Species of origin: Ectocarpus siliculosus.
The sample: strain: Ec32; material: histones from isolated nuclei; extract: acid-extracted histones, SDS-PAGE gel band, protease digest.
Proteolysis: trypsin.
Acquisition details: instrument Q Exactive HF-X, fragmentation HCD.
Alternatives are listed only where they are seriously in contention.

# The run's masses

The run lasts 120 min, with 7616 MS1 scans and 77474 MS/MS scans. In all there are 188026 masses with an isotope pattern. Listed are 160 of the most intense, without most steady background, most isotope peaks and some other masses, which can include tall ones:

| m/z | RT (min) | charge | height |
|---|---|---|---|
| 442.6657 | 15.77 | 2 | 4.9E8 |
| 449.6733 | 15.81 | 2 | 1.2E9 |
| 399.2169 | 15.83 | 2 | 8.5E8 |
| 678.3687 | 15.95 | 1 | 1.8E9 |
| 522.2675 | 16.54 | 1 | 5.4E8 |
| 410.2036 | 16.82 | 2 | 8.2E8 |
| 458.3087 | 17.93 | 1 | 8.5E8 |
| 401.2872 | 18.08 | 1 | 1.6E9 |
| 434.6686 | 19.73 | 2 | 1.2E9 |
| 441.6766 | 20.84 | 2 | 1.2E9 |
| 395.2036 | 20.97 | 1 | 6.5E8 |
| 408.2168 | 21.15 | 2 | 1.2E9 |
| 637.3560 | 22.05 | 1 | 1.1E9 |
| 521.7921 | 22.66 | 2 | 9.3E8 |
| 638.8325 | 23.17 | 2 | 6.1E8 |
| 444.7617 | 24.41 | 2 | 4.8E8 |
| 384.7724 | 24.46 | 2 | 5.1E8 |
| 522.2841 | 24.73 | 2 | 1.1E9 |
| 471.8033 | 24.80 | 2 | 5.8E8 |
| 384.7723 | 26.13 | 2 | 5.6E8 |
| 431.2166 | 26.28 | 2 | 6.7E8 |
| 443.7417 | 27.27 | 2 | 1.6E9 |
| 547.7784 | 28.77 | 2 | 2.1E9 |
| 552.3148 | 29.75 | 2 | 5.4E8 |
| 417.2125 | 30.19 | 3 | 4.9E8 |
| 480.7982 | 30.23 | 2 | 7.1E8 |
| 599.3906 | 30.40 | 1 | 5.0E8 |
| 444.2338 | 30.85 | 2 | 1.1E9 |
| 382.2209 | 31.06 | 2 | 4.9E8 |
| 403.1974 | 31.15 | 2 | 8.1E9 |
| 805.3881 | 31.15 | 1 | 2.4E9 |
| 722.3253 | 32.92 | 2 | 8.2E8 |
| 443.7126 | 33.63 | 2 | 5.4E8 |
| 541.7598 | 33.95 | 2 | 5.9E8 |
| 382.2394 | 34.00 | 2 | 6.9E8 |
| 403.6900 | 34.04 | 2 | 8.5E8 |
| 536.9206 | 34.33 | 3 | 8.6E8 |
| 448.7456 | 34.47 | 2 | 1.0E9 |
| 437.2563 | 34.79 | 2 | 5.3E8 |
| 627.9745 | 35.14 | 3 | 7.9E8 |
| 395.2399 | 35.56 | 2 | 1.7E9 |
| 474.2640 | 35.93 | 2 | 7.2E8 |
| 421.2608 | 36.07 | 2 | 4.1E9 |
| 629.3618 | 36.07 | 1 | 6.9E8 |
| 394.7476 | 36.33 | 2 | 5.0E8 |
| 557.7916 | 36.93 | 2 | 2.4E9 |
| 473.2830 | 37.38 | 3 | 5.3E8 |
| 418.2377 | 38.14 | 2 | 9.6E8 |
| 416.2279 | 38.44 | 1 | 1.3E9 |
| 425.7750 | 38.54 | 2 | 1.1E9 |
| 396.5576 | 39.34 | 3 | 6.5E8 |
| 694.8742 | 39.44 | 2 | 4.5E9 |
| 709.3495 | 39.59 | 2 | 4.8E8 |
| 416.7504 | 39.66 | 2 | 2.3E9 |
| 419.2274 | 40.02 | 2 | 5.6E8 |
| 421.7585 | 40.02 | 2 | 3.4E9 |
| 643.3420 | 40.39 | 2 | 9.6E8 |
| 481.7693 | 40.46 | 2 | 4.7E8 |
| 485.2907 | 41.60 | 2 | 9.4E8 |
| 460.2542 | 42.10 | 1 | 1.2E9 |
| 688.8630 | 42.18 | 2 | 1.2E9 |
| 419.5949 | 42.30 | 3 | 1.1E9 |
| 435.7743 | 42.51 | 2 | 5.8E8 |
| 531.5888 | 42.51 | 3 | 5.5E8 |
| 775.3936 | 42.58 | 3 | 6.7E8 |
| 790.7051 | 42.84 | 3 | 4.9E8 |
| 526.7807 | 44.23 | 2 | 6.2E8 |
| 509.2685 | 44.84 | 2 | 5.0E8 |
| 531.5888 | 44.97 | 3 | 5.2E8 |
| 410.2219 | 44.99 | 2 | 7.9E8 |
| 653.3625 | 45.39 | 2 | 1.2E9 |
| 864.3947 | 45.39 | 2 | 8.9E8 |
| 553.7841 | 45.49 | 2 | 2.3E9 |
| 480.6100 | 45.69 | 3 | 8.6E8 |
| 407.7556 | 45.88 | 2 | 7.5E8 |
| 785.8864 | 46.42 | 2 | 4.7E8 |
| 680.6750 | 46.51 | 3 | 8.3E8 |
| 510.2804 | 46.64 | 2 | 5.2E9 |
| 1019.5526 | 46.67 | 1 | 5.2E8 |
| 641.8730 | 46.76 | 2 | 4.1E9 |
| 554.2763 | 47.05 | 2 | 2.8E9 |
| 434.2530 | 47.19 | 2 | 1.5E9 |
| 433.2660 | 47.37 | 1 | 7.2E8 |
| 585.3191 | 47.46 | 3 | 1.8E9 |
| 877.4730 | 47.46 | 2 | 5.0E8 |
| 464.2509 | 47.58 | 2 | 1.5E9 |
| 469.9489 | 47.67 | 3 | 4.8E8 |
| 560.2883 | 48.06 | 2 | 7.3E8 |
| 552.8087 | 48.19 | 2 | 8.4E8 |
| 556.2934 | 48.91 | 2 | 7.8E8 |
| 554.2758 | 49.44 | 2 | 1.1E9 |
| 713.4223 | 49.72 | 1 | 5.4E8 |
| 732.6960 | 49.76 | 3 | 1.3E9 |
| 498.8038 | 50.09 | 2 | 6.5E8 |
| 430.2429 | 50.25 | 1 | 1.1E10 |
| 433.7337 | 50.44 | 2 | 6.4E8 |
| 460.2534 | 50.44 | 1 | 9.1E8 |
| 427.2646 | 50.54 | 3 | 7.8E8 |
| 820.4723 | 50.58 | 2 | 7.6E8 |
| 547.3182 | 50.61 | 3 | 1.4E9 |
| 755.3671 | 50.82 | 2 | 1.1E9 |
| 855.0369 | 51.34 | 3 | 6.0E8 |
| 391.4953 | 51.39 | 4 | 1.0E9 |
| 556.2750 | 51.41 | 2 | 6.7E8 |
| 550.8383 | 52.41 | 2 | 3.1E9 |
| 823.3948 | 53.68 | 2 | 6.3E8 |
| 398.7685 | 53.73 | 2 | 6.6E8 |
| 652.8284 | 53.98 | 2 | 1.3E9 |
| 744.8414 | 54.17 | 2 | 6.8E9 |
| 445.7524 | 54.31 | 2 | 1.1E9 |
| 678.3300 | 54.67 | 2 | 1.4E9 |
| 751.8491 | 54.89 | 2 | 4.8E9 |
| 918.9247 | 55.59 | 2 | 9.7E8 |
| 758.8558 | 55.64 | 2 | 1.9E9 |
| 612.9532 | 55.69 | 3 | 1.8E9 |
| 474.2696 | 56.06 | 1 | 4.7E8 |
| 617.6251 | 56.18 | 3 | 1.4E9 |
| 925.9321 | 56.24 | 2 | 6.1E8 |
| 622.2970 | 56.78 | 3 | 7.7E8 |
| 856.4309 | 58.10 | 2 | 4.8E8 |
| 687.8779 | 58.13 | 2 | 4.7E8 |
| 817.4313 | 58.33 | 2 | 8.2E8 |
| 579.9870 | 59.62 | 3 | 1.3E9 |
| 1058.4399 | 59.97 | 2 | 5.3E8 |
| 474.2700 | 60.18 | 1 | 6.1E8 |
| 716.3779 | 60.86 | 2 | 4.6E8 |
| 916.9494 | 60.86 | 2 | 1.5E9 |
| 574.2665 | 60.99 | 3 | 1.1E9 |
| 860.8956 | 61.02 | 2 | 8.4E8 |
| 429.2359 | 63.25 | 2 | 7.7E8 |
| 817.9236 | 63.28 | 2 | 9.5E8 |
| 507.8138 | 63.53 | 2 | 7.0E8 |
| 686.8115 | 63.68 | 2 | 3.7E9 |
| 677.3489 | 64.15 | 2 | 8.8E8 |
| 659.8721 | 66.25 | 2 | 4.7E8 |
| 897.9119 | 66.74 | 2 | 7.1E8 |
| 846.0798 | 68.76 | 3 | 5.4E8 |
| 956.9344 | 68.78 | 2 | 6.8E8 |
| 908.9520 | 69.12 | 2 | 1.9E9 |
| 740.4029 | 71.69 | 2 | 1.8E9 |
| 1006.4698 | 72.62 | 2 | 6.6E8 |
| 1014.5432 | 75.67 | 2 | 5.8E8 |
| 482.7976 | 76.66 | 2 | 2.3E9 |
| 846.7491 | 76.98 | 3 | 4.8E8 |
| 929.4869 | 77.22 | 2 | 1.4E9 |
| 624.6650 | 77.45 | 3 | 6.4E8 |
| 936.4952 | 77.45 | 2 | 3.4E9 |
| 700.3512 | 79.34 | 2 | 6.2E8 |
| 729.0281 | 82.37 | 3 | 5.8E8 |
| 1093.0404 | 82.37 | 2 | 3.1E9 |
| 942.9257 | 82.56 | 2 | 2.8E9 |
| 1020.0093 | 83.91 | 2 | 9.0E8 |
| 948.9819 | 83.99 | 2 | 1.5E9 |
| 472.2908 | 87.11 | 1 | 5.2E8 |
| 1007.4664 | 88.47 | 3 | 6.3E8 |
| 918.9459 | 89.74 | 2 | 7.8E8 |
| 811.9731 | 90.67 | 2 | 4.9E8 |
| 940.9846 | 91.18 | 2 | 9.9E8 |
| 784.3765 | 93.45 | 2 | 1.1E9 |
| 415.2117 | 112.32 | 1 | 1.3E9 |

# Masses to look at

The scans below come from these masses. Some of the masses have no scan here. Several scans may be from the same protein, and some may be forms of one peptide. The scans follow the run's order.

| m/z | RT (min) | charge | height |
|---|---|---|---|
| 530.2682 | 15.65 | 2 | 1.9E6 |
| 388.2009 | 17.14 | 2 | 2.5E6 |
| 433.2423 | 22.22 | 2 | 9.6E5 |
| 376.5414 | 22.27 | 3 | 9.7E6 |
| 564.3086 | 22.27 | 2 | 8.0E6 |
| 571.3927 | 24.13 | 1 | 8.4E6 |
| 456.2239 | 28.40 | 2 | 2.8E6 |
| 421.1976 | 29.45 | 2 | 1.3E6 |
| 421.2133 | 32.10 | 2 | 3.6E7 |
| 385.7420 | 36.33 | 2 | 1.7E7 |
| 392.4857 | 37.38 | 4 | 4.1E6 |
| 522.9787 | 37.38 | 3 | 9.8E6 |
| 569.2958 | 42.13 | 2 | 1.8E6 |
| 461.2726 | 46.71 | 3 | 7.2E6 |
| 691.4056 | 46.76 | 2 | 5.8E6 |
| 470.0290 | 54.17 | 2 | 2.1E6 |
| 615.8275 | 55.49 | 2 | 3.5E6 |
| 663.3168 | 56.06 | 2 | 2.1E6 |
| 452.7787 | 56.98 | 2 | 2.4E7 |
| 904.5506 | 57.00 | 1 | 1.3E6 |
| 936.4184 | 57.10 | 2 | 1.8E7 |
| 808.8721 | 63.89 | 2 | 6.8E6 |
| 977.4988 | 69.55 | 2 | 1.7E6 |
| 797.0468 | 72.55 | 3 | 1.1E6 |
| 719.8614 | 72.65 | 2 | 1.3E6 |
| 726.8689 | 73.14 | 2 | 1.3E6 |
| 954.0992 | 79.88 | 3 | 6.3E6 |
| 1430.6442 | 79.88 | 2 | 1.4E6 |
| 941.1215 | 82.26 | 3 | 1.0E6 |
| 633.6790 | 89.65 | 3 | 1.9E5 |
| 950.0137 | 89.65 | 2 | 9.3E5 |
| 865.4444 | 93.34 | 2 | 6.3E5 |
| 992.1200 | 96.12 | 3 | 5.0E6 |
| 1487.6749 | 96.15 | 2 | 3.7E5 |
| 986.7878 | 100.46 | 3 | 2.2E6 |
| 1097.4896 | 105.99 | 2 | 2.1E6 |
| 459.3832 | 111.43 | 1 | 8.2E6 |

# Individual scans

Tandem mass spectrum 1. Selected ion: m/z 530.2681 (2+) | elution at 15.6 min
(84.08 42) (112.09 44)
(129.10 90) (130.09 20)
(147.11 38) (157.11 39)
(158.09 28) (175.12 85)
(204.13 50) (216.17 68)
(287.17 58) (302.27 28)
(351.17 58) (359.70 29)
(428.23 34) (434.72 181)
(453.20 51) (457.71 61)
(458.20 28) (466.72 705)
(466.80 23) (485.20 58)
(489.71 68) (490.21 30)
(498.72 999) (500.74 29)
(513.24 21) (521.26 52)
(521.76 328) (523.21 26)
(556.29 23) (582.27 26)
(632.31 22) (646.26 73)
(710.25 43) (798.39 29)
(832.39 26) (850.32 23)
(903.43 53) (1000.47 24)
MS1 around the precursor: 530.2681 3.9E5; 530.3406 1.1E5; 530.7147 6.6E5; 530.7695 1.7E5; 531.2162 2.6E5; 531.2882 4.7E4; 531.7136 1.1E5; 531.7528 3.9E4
Top candidate: RAAEQQNSR (near certain)
Interpreted peaks: 175.12: y1; 632.31: y5; 832.39: y7; 903.43: y8; 428.23: b4; 556.29: b5; 798.39: b7; 157.11: y1-H2O; 158.09: y1-NH3; 521.26: precursor-H2O++; 521.76: precursor-NH3++; 112.09: imm(R-NH3)

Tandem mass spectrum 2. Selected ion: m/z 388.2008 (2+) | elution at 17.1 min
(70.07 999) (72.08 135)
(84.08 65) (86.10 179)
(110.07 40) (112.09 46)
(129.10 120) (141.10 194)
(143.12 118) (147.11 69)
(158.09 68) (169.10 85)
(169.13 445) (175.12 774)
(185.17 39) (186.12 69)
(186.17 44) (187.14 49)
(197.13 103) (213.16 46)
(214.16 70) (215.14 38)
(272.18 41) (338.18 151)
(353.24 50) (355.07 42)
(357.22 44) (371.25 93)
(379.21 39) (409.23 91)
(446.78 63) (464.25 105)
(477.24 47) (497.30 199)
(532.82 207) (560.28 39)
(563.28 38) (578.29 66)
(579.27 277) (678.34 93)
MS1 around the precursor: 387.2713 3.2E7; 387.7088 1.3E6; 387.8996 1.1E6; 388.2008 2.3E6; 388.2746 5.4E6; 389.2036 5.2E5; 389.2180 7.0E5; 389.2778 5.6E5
Top candidate: PVDTTSR (very likely)
Interpreted peaks: 175.12: y1; 464.25: y4; 579.27: y5; 678.34: y6; 197.13: b2; 158.09: y1-NH3; 169.13: a2; 70.07: imm(P); 72.08: imm(V); 112.09: imm(R-NH3)

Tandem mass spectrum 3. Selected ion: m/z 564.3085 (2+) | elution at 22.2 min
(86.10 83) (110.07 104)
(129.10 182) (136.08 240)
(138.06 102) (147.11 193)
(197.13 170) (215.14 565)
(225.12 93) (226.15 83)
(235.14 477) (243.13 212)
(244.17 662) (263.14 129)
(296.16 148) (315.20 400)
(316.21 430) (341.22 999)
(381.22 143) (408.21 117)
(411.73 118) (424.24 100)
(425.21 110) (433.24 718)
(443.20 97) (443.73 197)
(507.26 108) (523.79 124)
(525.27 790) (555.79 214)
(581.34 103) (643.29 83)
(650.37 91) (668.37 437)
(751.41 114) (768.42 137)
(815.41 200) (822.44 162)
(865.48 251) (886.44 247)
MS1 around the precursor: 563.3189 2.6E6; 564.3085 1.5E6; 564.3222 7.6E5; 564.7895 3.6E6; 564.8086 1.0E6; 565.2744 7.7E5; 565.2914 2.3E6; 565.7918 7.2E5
Top candidate: YVPPSKDPPK (near certain)
Interpreted peaks: 147.11: y1; 244.17: y2; 341.22: y3; 768.42: y7; 865.48: y8; 433.24: y8++; 263.14: b2; 129.10: y1-H2O; 226.15: y2-H2O; 424.24: y8-H2O++; 235.14: a2; 555.79: precursor-NH3++; 197.13: int VP; 525.27: int PPSKD; 136.08: imm(Y)
Another precursor seems to contribute: ELAM[Oxidation]STVHPK/2 at m/z 564.79, with 243.13: b2; 381.22: y3; 581.34: y5; 668.37: y6; 815.41: y7; 886.44: y8

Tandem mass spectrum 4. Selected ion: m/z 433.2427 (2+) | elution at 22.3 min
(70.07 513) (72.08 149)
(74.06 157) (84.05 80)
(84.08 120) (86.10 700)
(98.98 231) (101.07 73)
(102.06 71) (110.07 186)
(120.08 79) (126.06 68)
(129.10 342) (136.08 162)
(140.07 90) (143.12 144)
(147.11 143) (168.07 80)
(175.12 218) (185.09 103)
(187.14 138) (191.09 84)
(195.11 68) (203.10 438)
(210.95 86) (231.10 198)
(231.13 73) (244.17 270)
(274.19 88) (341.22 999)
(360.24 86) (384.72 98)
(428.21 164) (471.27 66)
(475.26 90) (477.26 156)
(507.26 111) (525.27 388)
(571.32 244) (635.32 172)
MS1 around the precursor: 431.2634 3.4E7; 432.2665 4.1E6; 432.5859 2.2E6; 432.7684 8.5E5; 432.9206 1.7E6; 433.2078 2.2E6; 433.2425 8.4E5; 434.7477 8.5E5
Compared with scan 3, this peptide measures about 262.13 Da lighter. The peaks in common include scan 3's y1, y2 and y3.
Top candidate: PPSKDPPK (near certain)
Interpreted peaks: 147.11: y1; 244.17: y2; 341.22: y3; 384.72: y7++; 195.11: b2; 525.27: b5; 129.10: y1-H2O; 507.26: b5-H2O; 428.21: int PSKD; 70.07: imm(P); 84.08: imm(K-NH3)

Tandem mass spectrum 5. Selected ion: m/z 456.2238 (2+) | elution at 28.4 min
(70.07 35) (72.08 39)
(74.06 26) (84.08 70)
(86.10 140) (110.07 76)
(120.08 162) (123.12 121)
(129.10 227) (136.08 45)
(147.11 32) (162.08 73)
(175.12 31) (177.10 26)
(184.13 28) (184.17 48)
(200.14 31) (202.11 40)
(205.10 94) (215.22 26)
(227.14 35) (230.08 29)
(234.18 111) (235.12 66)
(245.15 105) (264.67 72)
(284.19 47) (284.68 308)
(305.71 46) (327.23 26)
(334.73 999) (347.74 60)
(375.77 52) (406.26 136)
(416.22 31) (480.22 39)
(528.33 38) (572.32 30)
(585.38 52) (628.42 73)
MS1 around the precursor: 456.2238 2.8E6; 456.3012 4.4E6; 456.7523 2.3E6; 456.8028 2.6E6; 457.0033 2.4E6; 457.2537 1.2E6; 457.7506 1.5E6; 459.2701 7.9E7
Top candidate: FGAGVTGM[Oxidation]R (very likely)
Interpreted peaks: 175.12: y1; 480.22: y4; 205.10: b2; 416.22: y4-CH4SO; 572.32: y6-CH4SO; 177.10: a2; 72.08: imm(V); 74.06: imm(T); 120.08: imm(F)

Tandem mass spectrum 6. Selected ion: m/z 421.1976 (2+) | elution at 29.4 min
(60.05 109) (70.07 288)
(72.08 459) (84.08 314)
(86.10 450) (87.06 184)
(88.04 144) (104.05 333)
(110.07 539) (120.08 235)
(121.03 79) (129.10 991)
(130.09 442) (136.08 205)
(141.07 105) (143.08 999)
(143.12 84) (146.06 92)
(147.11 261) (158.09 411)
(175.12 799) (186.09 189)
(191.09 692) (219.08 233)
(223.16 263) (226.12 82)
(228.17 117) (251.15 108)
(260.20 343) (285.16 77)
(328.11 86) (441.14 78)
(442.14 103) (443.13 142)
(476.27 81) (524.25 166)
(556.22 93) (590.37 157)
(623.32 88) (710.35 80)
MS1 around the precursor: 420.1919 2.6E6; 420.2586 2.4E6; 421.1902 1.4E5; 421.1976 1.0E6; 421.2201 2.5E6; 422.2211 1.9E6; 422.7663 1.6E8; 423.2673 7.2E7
Top candidate: MSVAYDR (very likely)
Interpreted peaks: 175.12: y1; 524.25: y4; 623.32: y5; 710.35: y6; 219.08: b2; 158.09: y1-NH3; 191.09: a2; 60.05: imm(S); 72.08: imm(V); 88.04: imm(D); 104.05: imm(M); 136.08: imm(Y)

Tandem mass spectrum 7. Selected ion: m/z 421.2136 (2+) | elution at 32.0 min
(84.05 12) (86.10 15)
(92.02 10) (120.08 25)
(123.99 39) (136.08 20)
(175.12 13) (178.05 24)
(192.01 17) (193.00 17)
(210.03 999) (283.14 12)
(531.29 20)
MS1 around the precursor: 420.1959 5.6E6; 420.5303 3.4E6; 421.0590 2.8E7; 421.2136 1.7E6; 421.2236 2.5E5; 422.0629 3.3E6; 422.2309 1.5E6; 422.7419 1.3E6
Top candidate: FYGAVER (toss-up)
Interpreted peaks: 175.12: y1; 531.29: y5; 283.14: a2; 84.05: imm(E-H2O); 120.08: imm(F); 136.08: imm(Y)

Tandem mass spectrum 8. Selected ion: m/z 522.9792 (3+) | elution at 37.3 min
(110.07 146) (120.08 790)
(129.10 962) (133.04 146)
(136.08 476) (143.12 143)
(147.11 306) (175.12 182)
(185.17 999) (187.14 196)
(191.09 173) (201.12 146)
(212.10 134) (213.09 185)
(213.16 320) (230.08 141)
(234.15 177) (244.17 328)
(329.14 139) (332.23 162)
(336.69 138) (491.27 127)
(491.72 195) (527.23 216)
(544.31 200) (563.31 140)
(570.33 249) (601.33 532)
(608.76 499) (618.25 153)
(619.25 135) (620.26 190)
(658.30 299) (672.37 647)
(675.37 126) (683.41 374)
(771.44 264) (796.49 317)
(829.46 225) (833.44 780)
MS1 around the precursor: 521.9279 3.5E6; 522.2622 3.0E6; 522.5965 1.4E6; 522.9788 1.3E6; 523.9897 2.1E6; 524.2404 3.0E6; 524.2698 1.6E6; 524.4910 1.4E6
Top candidate: IKDNVLLVAGPDKGK (near certain)
Interpreted peaks: 147.11: y1; 332.23: y3; 544.31: y5; 601.33: y6; 672.37: y7; 336.69: y7++; 771.44: y8; 570.33: b5; 683.41: b6; 796.49: b7; 129.10: y1-H2O; 329.14: int DNV

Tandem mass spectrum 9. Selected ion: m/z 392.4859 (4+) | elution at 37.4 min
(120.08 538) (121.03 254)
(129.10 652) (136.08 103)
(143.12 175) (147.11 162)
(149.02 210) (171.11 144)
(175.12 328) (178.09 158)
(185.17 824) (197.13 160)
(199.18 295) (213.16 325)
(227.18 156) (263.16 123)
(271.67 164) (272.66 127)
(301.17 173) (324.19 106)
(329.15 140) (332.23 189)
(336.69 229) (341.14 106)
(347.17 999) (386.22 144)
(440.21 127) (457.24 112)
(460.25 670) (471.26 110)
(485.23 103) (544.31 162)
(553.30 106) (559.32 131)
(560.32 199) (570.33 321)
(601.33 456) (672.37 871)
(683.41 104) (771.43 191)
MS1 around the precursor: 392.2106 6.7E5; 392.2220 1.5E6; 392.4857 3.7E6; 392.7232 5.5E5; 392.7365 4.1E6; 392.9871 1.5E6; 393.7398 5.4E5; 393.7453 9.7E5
The same neutral mass as scan 8, in a different charge state and at about the same time. Recurring here: that scan's b6, y1, y3, y5, y6, y7, y7++ and y8.
Top candidate: IKDNVLLVAGPDKGK (near certain)
Interpreted peaks: 147.11: y1; 332.23: y3; 544.31: y5; 272.66: y5++; 601.33: y6; 301.17: y6++; 672.37: y7; 336.69: y7++; 771.43: y8; 386.22: y8++; 471.26: b4; 570.33: b5; 683.41: b6; 129.10: y1-H2O; 553.30: b5-NH3; 329.15: int DNV; 457.24: int KDNV

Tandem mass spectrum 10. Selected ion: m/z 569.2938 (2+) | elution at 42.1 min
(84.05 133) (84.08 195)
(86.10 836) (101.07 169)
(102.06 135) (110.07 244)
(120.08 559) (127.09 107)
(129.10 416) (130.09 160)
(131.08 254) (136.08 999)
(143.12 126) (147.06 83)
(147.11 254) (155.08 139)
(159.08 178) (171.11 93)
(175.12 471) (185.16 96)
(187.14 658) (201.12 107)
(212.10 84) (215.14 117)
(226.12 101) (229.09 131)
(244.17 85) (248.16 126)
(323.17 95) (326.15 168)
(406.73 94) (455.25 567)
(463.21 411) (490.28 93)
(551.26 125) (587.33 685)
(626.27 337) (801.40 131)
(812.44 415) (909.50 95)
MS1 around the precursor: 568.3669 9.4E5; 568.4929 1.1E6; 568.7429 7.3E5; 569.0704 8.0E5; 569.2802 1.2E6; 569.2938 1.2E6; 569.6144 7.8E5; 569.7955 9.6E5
Top candidate: GGGGPPQPPFAR (very likely)
Interpreted peaks: 175.12: y1; 490.28: y4; 587.33: y5; 812.44: y7; 406.73: y7++; 909.50: y8; 455.25: y8++; 229.09: b4; 326.15: b5; 551.26: b7; 212.10: int GGP; 323.17: int PPQ; 84.05: imm(Q-NH3); 101.07: imm(Q); 120.08: imm(F)

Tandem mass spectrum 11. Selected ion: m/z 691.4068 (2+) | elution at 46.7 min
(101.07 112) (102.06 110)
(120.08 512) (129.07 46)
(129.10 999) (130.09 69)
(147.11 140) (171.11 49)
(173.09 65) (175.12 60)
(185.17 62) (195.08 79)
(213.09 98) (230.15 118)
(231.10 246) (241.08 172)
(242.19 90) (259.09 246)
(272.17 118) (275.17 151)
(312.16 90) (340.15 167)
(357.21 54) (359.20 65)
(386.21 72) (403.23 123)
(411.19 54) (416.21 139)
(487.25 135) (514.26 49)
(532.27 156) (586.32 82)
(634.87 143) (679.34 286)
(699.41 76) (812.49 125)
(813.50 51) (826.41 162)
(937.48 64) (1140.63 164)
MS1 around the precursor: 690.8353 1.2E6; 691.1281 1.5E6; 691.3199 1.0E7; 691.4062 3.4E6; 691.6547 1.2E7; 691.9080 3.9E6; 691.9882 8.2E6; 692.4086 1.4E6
Against scan 9, the neutral mass is about 185.12 Da lighter. Shared peaks include scan 9's y1. Shifted by that mass: that scan's y5 to 359.20 (y3 here), y6 to 416.21 (y4 here), y7 to 487.25 (y5 here), y8 to 586.32 (y6 here).
Top candidate: IKDNVLLVAGPDK (near certain)
Interpreted peaks: 147.11: y1; 359.20: y3; 416.21: y4; 487.25: y5; 586.32: y6; 699.41: y7; 812.49: y8; 1140.63: y11; 634.87: y12++; 242.19: b2; 357.21: b3; 129.10: y1-H2O; 130.09: y1-NH3
Another precursor seems to contribute: EEVATKTDEDQFFEQGAK/3 at m/z 691.32, with 259.09: b2; 275.17: y3; 403.23: y4; 532.27: y5; 679.34: y6; 826.41: y7

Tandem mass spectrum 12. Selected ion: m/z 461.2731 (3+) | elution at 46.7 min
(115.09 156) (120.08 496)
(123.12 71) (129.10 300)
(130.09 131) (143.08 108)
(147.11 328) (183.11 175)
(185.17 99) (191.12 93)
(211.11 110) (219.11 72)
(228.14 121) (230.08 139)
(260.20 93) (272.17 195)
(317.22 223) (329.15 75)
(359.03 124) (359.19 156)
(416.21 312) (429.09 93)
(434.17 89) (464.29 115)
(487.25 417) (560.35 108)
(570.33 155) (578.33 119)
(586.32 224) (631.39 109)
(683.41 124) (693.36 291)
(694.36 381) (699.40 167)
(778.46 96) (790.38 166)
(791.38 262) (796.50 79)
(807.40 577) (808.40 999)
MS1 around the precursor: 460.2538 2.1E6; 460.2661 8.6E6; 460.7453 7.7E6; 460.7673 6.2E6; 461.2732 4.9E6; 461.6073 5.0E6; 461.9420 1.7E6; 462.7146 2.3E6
The same neutral mass as scan 11, in a different charge state and at about the same time. The peaks in common include that scan's y1, y3, y4, y5, y6 and y7.
Top candidate: IKDNVLLVAGPDK (near certain)
Interpreted peaks: 147.11: y1; 359.19: y3; 416.21: y4; 487.25: y5; 586.32: y6; 699.40: y7; 570.33: b5; 683.41: b6; 796.50: b7; 129.10: y1-H2O; 130.09: y1-NH3; 228.14: int VAG; 329.15: int DNV

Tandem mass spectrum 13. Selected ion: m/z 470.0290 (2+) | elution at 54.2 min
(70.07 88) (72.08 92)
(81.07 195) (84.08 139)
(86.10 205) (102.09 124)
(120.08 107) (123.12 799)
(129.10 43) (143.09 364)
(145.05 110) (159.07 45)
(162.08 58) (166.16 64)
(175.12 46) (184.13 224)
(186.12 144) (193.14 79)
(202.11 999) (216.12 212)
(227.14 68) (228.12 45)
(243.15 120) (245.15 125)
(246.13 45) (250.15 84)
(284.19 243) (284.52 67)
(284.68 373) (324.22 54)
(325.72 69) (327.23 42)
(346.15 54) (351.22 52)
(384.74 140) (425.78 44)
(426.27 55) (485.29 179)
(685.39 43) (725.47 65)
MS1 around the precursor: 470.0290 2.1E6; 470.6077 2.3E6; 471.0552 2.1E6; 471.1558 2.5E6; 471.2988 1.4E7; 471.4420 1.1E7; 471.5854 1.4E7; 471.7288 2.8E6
Top candidate: unassigned

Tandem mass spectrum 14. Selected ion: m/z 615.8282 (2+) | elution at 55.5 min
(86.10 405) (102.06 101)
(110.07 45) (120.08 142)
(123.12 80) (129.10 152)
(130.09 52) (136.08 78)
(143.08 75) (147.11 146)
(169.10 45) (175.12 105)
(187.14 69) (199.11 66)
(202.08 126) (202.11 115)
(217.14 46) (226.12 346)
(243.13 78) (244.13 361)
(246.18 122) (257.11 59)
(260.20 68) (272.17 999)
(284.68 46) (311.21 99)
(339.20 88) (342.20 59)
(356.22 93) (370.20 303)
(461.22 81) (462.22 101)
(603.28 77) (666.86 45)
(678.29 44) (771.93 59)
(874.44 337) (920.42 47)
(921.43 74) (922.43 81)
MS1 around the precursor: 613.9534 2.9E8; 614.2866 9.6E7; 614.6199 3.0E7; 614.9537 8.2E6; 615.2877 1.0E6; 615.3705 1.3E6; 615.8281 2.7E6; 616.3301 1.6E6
Top candidate: AATLPATAFDPR (very likely)
Interpreted peaks: 175.12: y1; 272.17: y2; 874.44: y8; 143.08: b2; 244.13: b3; 226.12: b3-H2O; 339.20: b4-H2O; 169.10: int PA; 603.28: int PATAFD; 86.10: imm(L/I); 120.08: imm(F)

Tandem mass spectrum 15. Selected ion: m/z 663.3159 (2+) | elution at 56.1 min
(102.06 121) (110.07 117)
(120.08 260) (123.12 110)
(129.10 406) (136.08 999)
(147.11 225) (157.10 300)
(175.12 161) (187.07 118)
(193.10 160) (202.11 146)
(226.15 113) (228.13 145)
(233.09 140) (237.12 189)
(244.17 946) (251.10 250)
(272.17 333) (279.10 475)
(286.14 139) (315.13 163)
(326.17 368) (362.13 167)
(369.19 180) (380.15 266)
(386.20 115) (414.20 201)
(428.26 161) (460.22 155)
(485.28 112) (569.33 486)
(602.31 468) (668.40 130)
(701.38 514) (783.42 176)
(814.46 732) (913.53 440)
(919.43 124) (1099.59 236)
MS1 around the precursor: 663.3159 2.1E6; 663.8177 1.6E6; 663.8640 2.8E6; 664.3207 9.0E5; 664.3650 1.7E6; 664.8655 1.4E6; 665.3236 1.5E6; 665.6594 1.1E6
Top candidate: YDTYDVPIDPK (near certain)
Interpreted peaks: 147.11: y1; 244.17: y2; 569.33: y5; 668.40: y6; 783.42: y7; 279.10: b2; 380.15: b3; 129.10: y1-H2O; 226.15: y2-H2O; 362.13: b3-H2O; 251.10: a2; 326.17: int PID; 136.08: imm(Y)

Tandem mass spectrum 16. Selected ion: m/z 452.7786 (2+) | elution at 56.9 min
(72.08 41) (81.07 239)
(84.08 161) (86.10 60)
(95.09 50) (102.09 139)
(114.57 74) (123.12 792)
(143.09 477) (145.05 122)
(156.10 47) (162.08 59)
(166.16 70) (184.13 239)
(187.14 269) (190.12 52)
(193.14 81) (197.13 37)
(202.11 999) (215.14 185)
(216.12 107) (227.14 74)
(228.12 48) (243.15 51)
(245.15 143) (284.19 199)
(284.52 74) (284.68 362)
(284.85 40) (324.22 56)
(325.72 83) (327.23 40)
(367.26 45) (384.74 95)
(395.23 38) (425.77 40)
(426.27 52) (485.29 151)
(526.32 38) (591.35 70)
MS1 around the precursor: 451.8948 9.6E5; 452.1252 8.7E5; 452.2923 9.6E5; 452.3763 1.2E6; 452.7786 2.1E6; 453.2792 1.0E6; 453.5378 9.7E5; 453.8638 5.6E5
Top candidate: TLVPVFTK (very likely)
Interpreted peaks: 395.23: y3; 591.35: y5; 215.14: b2; 197.13: b2-H2O; 187.14: a2; 72.08: imm(V); 84.08: imm(K-NH3); 86.10: imm(L/I)

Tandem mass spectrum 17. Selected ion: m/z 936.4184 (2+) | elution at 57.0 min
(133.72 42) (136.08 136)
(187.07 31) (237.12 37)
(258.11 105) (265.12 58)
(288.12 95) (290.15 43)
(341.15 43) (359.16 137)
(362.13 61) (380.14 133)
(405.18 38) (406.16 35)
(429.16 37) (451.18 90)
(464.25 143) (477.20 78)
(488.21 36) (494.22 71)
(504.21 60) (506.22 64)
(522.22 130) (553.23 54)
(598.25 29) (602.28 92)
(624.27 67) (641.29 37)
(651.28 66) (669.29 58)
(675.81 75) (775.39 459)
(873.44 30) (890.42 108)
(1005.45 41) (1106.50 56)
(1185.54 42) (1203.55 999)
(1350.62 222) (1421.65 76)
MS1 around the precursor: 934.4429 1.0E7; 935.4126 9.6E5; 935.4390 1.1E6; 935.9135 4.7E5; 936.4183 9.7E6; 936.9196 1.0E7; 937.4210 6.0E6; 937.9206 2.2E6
Top candidate: YTDAAFPTDDPVDTTSR (near certain)
Interpreted peaks: 464.25: y4; 775.39: y7; 890.42: y8; 1005.45: y9; 1106.50: y10; 1203.55: y11; 602.28: y11++; 1350.62: y12; 675.81: y12++; 1421.65: y13; 265.12: b2; 380.14: b3; 451.18: b4; 522.22: b5; 669.29: b6; 494.22: y9-H2O++; 1185.54: y11-H2O; 362.13: b3-H2O; 504.21: b5-H2O; 651.28: b6-H2O; 237.12: a2; 641.29: a6; 187.07: int DA; 258.11: int DAA; 288.12: int TDA; 290.15: int AAF; 359.16: int TDAA; 405.18: int DAAF; 429.16: int PTDD; 136.08: imm(Y)

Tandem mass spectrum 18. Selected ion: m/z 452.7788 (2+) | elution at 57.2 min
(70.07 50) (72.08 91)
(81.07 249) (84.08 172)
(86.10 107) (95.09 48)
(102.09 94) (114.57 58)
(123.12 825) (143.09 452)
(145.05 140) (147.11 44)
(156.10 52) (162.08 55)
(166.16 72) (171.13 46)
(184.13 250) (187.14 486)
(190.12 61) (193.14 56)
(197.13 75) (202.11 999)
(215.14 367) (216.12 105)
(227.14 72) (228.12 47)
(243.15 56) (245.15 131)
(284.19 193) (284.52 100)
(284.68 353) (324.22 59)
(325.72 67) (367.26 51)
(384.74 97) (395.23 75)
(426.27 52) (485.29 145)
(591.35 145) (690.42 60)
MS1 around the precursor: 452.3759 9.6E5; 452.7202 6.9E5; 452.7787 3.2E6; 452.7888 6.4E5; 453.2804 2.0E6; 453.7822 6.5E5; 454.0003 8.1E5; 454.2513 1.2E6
Same precursor as scan 16 and at about the same time. Shared peaks include scan 16's b2, y3 and y5.
Top candidate: TLVPVFTK (near certain)
Interpreted peaks: 147.11: y1; 395.23: y3; 591.35: y5; 690.42: y6; 215.14: b2; 197.13: b2-H2O; 187.14: a2; 70.07: imm(P); 72.08: imm(V); 84.08: imm(K-NH3); 86.10: imm(L/I)

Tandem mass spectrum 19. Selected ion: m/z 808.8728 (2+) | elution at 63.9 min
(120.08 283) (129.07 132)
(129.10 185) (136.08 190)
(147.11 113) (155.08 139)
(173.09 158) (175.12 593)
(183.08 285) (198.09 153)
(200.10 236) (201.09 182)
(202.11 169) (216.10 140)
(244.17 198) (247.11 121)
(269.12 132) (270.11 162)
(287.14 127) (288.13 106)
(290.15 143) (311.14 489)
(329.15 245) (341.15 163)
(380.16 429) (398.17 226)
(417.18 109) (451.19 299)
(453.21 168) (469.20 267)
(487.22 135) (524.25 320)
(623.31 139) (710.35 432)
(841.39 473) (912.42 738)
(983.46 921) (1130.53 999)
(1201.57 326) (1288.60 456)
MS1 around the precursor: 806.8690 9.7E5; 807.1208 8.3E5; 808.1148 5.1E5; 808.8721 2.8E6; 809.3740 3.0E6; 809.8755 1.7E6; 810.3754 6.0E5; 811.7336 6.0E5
Relative to scan 6, this peptide measures about 775.35 Da heavier. The peaks in common include scan 6's y1, y4, y5 and y6.
Top candidate: EAQSAFAAMSVAYDR (near certain)
Interpreted peaks: 175.12: y1; 290.15: y2; 453.21: y3; 524.25: y4; 623.31: y5; 710.35: y6; 841.39: y7; 912.42: y8; 983.46: y9; 1130.53: y10; 1201.57: y11; 1288.60: y12; 201.09: b2; 329.15: b3; 487.22: b5; 183.08: b2-H2O; 311.14: b3-H2O; 398.17: b4-H2O; 469.20: b5-H2O; 173.09: a2; 198.09: int QS-H2O; 200.10: int AQ; 216.10: int QS; 269.12: int AQS-H2O; 287.14: int AQS; 120.08: imm(F); 136.08: imm(Y)

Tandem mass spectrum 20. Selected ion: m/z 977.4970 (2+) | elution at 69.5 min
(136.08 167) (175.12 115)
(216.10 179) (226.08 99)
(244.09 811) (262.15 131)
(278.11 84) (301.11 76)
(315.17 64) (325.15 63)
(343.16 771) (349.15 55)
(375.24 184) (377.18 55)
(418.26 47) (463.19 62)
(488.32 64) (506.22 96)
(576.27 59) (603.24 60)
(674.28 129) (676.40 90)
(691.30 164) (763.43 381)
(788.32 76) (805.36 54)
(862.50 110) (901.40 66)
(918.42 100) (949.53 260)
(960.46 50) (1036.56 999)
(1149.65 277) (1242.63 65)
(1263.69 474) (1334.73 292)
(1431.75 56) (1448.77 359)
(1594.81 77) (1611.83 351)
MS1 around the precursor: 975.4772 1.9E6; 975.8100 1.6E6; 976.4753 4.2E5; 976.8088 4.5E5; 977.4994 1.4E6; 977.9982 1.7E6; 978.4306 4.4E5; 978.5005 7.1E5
Top candidate: NEVYNANISSVSSTILSR (near certain)
Interpreted peaks: 175.12: y1; 262.15: y2; 375.24: y3; 488.32: y4; 676.40: y6; 763.43: y7; 862.50: y8; 949.53: y9; 1036.56: y10; 1149.65: y11; 1263.69: y12; 1334.73: y13; 1448.77: y14; 1611.83: y15; 244.09: b2; 343.16: b3; 506.22: b4; 691.30: b6; 805.36: b7; 1431.75: y14-NH3; 1594.81: y15-NH3; 226.08: b2-H2O; 325.15: b3-H2O; 603.24: b5-NH3; 674.28: b6-NH3; 788.32: b7-NH3; 901.40: b8-NH3; 216.10: a2; 315.17: a3; 278.11: int YN; 349.15: int YNA; 377.18: int VYN; 463.19: int YNAN; 136.08: imm(Y)

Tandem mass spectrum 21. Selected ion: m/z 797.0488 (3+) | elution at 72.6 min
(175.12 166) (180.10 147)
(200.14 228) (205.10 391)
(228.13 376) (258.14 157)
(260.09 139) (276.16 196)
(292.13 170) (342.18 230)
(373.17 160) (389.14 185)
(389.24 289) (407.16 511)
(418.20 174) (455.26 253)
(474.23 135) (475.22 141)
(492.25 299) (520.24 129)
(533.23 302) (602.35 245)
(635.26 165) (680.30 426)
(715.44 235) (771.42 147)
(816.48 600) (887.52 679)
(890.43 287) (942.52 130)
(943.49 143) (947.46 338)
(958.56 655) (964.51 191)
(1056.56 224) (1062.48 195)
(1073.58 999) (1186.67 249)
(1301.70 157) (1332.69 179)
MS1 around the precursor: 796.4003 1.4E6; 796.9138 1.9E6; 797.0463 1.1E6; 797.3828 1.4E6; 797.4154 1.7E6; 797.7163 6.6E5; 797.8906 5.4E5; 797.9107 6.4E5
Top candidate: NLNIIQTQSGEEDGPLFDNER (near certain)
Interpreted peaks: 175.12: y1; 418.20: y3; 533.23: y4; 680.30: y5; 890.43: y7; 947.46: y8; 474.23: y8++; 1062.48: y9; 228.13: b2; 342.18: b3; 455.26: b4; 200.14: a2

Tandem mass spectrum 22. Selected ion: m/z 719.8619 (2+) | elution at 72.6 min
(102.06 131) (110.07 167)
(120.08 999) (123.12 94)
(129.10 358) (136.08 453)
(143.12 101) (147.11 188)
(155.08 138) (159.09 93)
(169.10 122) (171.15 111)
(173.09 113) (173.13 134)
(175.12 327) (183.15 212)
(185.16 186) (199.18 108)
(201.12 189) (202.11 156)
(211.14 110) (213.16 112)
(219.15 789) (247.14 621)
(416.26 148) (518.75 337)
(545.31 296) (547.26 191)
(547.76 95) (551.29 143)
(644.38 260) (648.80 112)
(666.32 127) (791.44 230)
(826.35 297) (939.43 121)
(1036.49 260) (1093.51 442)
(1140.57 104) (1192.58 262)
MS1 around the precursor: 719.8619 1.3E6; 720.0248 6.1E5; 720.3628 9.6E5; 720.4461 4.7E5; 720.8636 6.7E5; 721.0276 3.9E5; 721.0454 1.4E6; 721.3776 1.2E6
Top candidate: FVVGPLC[Carbamidomethyl]DTFGAR (near certain)
Interpreted peaks: 175.12: y1; 551.29: y5; 666.32: y6; 826.35: y7; 939.43: y8; 1036.49: y9; 518.75: y9++; 1093.51: y10; 547.26: y10++; 1192.58: y11; 247.14: b2; 219.15: a2; 155.08: int GP; 183.15: int PL-CO; 211.14: int PL; 120.08: imm(F)

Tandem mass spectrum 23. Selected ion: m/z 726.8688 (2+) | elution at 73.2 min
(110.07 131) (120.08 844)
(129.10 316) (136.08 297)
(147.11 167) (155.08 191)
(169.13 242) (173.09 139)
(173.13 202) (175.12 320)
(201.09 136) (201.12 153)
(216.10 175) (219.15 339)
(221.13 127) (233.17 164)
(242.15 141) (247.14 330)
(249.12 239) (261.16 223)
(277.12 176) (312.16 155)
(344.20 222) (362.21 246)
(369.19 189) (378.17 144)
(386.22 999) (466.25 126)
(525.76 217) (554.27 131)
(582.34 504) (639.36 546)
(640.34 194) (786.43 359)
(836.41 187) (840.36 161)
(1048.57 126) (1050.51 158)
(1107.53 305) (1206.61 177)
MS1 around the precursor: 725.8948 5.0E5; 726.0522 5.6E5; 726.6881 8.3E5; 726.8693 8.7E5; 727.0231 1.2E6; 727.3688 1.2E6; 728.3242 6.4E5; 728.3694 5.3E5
Top candidate: FVVGPLC[Propionamide]DTFGAR (long shot)
Interpreted peaks: 175.12: y1; 840.36: y7; 1050.51: y9; 525.76: y9++; 1107.53: y10; 554.27: y10++; 1206.61: y11; 247.14: b2; 219.15: a2; 120.08: imm(F)

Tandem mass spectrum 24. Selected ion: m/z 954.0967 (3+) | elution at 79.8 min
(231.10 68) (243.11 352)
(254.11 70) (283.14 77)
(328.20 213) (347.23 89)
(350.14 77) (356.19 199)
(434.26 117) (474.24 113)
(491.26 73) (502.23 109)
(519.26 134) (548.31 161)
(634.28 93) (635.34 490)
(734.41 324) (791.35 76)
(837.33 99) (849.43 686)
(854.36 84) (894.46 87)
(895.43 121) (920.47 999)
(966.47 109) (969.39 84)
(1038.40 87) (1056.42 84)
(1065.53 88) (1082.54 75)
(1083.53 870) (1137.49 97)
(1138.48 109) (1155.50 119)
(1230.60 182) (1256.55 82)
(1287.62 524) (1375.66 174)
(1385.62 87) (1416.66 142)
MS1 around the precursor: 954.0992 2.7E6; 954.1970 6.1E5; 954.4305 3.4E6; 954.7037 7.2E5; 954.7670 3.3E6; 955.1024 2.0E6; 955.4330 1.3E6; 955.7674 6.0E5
Top candidate: AGNLYDGYDSVTSTEGFYADVSNSSLK (near certain)
Interpreted peaks: 347.23: y3; 434.26: y4; 548.31: y5; 635.34: y6; 734.41: y7; 849.43: y8; 920.47: y9; 1083.53: y10; 1230.60: y11; 1287.62: y12; 1416.66: y13; 243.11: b3; 356.19: b4; 519.26: b5; 634.28: b6; 854.36: b8; 969.39: b9; 1056.42: b10; 1155.50: b11; 1256.55: b12; 1065.53: y10-H2O; 502.23: b5-NH3; 1137.49: b11-H2O; 1138.48: b11-NH3; 328.20: a4; 491.26: a5; 231.10: int TE; 350.14: int YAD

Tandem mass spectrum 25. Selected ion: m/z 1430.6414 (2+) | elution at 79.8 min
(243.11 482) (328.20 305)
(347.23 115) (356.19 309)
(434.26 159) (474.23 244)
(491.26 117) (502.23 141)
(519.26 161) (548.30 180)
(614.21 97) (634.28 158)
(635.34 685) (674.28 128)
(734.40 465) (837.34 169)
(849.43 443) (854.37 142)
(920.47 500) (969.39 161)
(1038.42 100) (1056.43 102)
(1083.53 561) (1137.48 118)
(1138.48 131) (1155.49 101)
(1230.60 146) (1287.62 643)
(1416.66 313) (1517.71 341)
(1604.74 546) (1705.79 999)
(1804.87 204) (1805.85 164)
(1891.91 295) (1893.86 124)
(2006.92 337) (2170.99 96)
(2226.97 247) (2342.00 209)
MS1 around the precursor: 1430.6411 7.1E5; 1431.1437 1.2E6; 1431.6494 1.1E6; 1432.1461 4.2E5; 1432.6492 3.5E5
The same neutral mass as scan 24, in a different charge state and at about the same time. Shared peaks include scan 24's y6, y7, y8, y9, y10, y11, y12 and y13.
Top candidate: AGNLYDGYDSVTSTEGFYADVSNSSLK (near certain)
Interpreted peaks: 347.23: y3; 434.26: y4; 548.30: y5; 635.34: y6; 734.40: y7; 849.43: y8; 920.47: y9; 1083.53: y10; 1230.60: y11; 1287.62: y12; 1416.66: y13; 1517.71: y14; 1604.74: y15; 1705.79: y16; 1804.87: y17; 1891.91: y18; 2006.92: y19; 243.11: b3; 356.19: b4; 519.26: b5; 634.28: b6; 854.37: b8; 969.39: b9; 1056.43: b10; 1155.49: b11; 502.23: b5-NH3; 674.28: b7-NH3; 837.34: b8-NH3; 1038.42: b10-H2O; 1137.48: b11-H2O; 328.20: a4; 491.26: a5; 1138.48: b11-H2O isotope

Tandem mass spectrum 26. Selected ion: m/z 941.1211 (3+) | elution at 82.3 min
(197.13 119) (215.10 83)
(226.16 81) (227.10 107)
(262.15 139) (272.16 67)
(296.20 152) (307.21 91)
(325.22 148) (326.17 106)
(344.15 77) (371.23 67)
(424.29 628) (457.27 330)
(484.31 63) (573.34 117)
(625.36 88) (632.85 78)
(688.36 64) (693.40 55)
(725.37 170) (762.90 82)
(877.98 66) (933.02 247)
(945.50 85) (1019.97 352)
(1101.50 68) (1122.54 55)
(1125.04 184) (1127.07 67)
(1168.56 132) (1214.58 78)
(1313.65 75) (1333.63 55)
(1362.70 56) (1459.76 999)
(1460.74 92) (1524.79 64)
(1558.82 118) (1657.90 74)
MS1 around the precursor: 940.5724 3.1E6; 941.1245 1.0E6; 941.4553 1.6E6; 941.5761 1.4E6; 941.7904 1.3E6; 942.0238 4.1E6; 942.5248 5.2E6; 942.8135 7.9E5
Top candidate: no confident match
A peptide near this m/z would explain some peaks: KPVVPGDVLVMEMELVK/2 at m/z 942.02, with 226.16: b2; 325.22: b3; 424.29: b4; 1362.70: y12; 1459.76: y13; 1524.79: b14; 1558.82: y14; 1657.90: y15

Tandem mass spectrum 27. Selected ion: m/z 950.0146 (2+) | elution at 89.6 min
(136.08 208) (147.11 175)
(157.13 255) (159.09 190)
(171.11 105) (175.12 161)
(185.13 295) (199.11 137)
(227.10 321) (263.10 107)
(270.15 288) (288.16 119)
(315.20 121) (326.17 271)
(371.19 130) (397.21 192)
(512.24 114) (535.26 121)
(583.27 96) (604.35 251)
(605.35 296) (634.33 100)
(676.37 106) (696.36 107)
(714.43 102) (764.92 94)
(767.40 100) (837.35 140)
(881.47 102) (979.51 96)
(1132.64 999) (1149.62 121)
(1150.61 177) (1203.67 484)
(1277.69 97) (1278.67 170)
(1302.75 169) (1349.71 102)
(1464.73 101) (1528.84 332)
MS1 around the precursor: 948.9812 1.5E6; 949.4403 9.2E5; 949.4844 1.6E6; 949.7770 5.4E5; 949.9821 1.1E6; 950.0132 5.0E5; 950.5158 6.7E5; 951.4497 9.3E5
Top candidate: ALADPEVAPFLVTSELAR (very likely)
Interpreted peaks: 175.12: y1; 1132.64: y10; 1203.67: y11; 1302.75: y12; 1528.84: y14; 764.92: y14++; 185.13: b2; 371.19: b4; 696.36: b7; 767.40: b8; 157.13: a2; 171.11: int VA; 199.11: int PE-CO; 227.10: int PE; 270.15: int VTS-H2O; 288.16: int VTS; 326.17: int PEV; 397.21: int LADP

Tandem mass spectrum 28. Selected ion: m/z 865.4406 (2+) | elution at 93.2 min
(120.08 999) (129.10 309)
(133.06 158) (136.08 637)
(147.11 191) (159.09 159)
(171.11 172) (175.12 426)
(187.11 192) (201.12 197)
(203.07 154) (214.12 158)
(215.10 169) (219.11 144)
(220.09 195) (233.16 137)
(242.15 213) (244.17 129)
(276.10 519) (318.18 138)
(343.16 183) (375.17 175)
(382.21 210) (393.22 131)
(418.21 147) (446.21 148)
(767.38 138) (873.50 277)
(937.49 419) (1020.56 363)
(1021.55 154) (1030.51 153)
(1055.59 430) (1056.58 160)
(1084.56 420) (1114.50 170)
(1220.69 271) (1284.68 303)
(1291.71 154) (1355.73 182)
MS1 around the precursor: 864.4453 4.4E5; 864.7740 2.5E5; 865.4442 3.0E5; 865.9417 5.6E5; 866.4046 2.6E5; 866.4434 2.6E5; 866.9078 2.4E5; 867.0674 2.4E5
Top candidate: AGM[Oxidation]VASLFGLM[Oxidation]NLFAR (near certain)
Interpreted peaks: 175.12: y1; 393.22: y3; 767.38: y6; 937.49: y8; 1084.56: y9; 1284.68: y11; 1355.73: y12; 276.10: b3; 375.17: b4; 446.21: b5; 873.50: y8-CH4SO; 1020.56: y9-CH4SO; 382.21: b5-CH4SO; 418.21: a5; 318.18: int LFG; 120.08: imm(F)

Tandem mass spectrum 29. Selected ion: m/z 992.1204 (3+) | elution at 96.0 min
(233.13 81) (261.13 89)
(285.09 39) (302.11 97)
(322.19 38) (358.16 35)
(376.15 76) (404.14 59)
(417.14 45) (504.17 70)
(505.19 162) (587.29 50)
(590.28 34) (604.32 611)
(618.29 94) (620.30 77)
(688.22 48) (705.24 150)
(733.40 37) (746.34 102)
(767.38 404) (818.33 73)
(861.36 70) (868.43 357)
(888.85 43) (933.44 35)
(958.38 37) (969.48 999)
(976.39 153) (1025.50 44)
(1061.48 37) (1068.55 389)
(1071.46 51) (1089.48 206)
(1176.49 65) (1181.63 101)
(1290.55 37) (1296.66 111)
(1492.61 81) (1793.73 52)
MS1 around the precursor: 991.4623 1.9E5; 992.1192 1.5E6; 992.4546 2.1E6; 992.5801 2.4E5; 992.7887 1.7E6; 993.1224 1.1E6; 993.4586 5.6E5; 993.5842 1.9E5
Top candidate: M[Oxidation]LDELQDDISNSDWDLVTTYPNAFR (near certain)
Interpreted peaks: 322.19: y2; 604.32: y5; 767.38: y6; 868.43: y7; 969.48: y8; 1068.55: y9; 1181.63: y10; 1296.66: y11; 261.13: b2; 376.15: b3; 505.19: b4; 746.34: b6; 861.36: b7; 976.39: b8; 1089.48: b9; 1290.55: b11; 1492.61: b13; 1793.73: b15; 587.29: y5-NH3; 958.38: b8-H2O; 1071.46: b9-H2O; 233.13: a2; 1061.48: a9; 302.11: int DW; 358.16: int LDE; 404.14: int SNSD; 417.14: int DWD; 504.17: int SDWD

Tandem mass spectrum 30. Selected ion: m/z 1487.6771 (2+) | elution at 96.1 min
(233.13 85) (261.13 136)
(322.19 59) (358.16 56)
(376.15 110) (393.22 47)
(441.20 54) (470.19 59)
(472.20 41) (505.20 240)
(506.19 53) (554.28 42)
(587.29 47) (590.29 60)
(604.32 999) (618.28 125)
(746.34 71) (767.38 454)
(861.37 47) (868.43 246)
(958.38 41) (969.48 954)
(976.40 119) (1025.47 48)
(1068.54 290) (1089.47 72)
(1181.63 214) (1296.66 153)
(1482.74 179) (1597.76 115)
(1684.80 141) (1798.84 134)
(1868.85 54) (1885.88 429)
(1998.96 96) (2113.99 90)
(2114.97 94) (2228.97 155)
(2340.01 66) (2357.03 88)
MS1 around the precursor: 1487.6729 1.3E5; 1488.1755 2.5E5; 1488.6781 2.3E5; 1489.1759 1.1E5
The same neutral mass as scan 29, in a different charge state and at about the same time. The peaks in common include scan 29's y2, y5, y6, y7, y8, y9, y10 and y11.
Top candidate: M[Oxidation]LDELQDDISNSDWDLVTTYPNAFR (near certain)
Interpreted peaks: 322.19: y2; 393.22: y3; 604.32: y5; 767.38: y6; 868.43: y7; 969.48: y8; 1068.54: y9; 1181.63: y10; 1296.66: y11; 1482.74: y12; 1597.76: y13; 1684.80: y14; 1798.84: y15; 1885.88: y16; 1998.96: y17; 2113.99: y18; 261.13: b2; 376.15: b3; 505.20: b4; 618.28: b5; 746.34: b6; 861.37: b7; 976.40: b8; 1089.47: b9; 587.29: y5-NH3; 1868.85: y16-NH3; 441.20: b4-CH4SO; 554.28: b5-CH4SO; 958.38: b8-H2O; 1025.47: b9-CH4SO; 233.13: a2; 590.29: a5; 358.16: int LDE; 472.20: int LQDD

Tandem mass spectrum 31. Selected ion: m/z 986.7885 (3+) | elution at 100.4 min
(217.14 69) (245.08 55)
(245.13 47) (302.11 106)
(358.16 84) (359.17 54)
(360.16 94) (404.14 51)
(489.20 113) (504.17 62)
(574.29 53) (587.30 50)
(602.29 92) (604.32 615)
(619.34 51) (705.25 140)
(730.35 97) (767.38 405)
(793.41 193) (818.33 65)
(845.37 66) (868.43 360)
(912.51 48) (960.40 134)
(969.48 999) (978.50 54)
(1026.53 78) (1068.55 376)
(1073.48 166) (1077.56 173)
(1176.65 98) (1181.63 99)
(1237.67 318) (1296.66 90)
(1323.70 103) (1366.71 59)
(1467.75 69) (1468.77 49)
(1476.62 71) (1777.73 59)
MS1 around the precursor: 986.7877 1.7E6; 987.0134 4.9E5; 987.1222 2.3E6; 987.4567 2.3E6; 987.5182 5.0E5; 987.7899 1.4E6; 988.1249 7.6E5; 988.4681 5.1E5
Relative to scan 29, this peptide measures about 16.00 Da lighter. Shared peaks include that scan's y5, y6, y7, y8, y9, y10 and y11. Moved by the same mass: scan 29's b2 to 245.13, b3 to 360.16, b4 to 489.20, b6 to 730.35, b7 to 845.37.
Top candidate: MLDELQDDISNSDWDLVTTYPNAFR (near certain)
Interpreted peaks: 604.32: y5; 767.38: y6; 868.43: y7; 969.48: y8; 1068.55: y9; 1181.63: y10; 1296.66: y11; 245.13: b2; 360.16: b3; 489.20: b4; 602.29: b5; 730.35: b6; 845.37: b7; 960.40: b8; 1073.48: b9; 1476.62: b13; 1777.73: b15; 587.30: y5-NH3; 217.14: a2; 574.29: a5; 245.08: int DE; 302.11: int DW; 358.16: int LDE; 404.14: int SNSD; 504.17: int SDWD

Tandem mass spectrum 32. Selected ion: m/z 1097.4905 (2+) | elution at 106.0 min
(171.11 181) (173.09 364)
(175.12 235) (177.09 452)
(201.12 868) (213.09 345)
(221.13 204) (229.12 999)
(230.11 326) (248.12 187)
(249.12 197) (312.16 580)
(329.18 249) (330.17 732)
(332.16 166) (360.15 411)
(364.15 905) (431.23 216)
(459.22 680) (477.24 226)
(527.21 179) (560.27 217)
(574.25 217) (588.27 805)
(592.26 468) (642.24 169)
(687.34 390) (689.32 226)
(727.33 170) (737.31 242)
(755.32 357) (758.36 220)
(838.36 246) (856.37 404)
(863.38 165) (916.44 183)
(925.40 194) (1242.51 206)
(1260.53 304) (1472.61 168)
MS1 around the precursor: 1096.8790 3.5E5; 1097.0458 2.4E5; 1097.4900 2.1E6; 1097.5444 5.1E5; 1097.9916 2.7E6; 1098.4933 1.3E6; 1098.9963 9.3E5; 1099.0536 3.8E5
Top candidate: none found

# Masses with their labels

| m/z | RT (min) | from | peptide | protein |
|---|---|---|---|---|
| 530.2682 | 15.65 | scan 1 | RAAEQQNSR | Uncharacterized protein (D7FKJ3) |
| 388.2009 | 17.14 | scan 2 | PVDTTSR | Uncharacterized protein (D7FKJ3) |
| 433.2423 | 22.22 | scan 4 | PPSKDPPK | Uncharacterized protein (D7FKJ3) |
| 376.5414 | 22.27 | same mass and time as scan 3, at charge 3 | YVPPSKDPPK | Uncharacterized protein (D7FKJ3) |
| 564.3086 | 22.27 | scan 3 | YVPPSKDPPK | Uncharacterized protein (D7FKJ3) |
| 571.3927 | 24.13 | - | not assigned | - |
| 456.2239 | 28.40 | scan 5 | FGAGVTGM[Oxidation]R | Nrt2:2 |
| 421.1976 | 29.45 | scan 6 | MSVAYDR | Uncharacterized protein (D7FKJ3) |
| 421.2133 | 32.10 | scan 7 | FYGAVER (uncertain) | Uncharacterized protein (D7FKJ3), if the peptide is right |
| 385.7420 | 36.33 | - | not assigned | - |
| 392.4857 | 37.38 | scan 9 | IKDNVLLVAGPDKGK | Uncharacterized protein (D7FKJ3) |
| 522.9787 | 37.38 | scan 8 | IKDNVLLVAGPDKGK | Uncharacterized protein (D7FKJ3) |
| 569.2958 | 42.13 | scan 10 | GGGGPPQPPFAR | Uncharacterized protein (D8LGL6) |
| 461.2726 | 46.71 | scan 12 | IKDNVLLVAGPDK | Uncharacterized protein (D7FKJ3) |
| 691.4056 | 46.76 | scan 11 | IKDNVLLVAGPDK | Uncharacterized protein (D7FKJ3) |
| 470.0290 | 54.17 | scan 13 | not assigned | - |
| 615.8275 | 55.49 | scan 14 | AATLPATAFDPR | Uncharacterized protein (D8LGL6) |
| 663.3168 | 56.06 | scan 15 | YDTYDVPIDPK | Nrt2:2 |
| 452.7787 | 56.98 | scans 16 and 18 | TLVPVFTK | Uncharacterized protein (D7FKJ3) |
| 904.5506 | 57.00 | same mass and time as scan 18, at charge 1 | TLVPVFTK | Uncharacterized protein (D7FKJ3) |
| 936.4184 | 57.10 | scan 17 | YTDAAFPTDDPVDTTSR | Uncharacterized protein (D7FKJ3) |
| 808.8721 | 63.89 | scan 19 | EAQSAFAAMSVAYDR | Uncharacterized protein (D7FKJ3) |
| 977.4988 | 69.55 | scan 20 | NEVYNANISSVSSTILSR | Nrt2:2 |
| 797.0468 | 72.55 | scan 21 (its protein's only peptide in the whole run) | NLNIIQTQSGEEDGPLFDNER | Uncharacterized protein (D8LTP6) (rests on one peptide) |
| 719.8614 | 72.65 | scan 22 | FVVGPLC[Carbamidomethyl]DTFGAR | Nrt2:2 |
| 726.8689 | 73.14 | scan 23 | FVVGPLC[Propionamide]DTFGAR (only a guess) | Nrt2:2, if the peptide is right |
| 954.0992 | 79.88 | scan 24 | AGNLYDGYDSVTSTEGFYADVSNSSLK | Uncharacterized protein (D7FKJ3) |
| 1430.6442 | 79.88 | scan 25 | AGNLYDGYDSVTSTEGFYADVSNSSLK | Uncharacterized protein (D7FKJ3) |
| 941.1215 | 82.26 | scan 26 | not assigned | - |
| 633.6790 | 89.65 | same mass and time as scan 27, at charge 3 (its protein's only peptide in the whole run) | ALADPEVAPFLVTSELAR | Peptidase M24 domain-containing protein (D8LER8) (rests on one peptide) |
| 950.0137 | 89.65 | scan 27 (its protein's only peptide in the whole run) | ALADPEVAPFLVTSELAR | Peptidase M24 domain-containing protein (D8LER8) (rests on one peptide) |
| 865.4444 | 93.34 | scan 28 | AGM[Oxidation]VASLFGLM[Oxidation]NLFAR | Nrt2:2 |
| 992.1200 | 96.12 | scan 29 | M[Oxidation]LDELQDDISNSDWDLVTTYPNAFR | Uncharacterized protein (D7FKJ3) |
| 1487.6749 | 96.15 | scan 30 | M[Oxidation]LDELQDDISNSDWDLVTTYPNAFR | Uncharacterized protein (D7FKJ3) |
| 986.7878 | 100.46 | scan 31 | MLDELQDDISNSDWDLVTTYPNAFR | Uncharacterized protein (D7FKJ3) |
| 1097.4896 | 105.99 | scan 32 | not assigned | - |
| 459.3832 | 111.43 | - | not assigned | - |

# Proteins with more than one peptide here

- Scans 1, 2, 3, 4, 6, 8, 9, 11, 12, 16, 17, 18, 19, 24, 25, 29, 30 and 31: 12 peptides of Uncharacterized protein (Esi_0144_0067, D7FKJ3). These scans cover residues 140-189, 208-231 and 235-286 of its 348 residues. Scan 7 may belong here too.
- Scans 5, 15, 20, 22 and 28: 5 peptides of Nitrate/nitrite transporter (Nrt2:2, D7FUS1). These scans cover residues 7-17, 71-101, 289-304 and 318-326 of its 457 residues. Scan 23 may belong here too.
- Scans 10 and 14: 2 peptides of Uncharacterized protein (Esi_0174_0012, D8LGL6). These scans cover residues 12-23 and 94-105 of its 132 residues.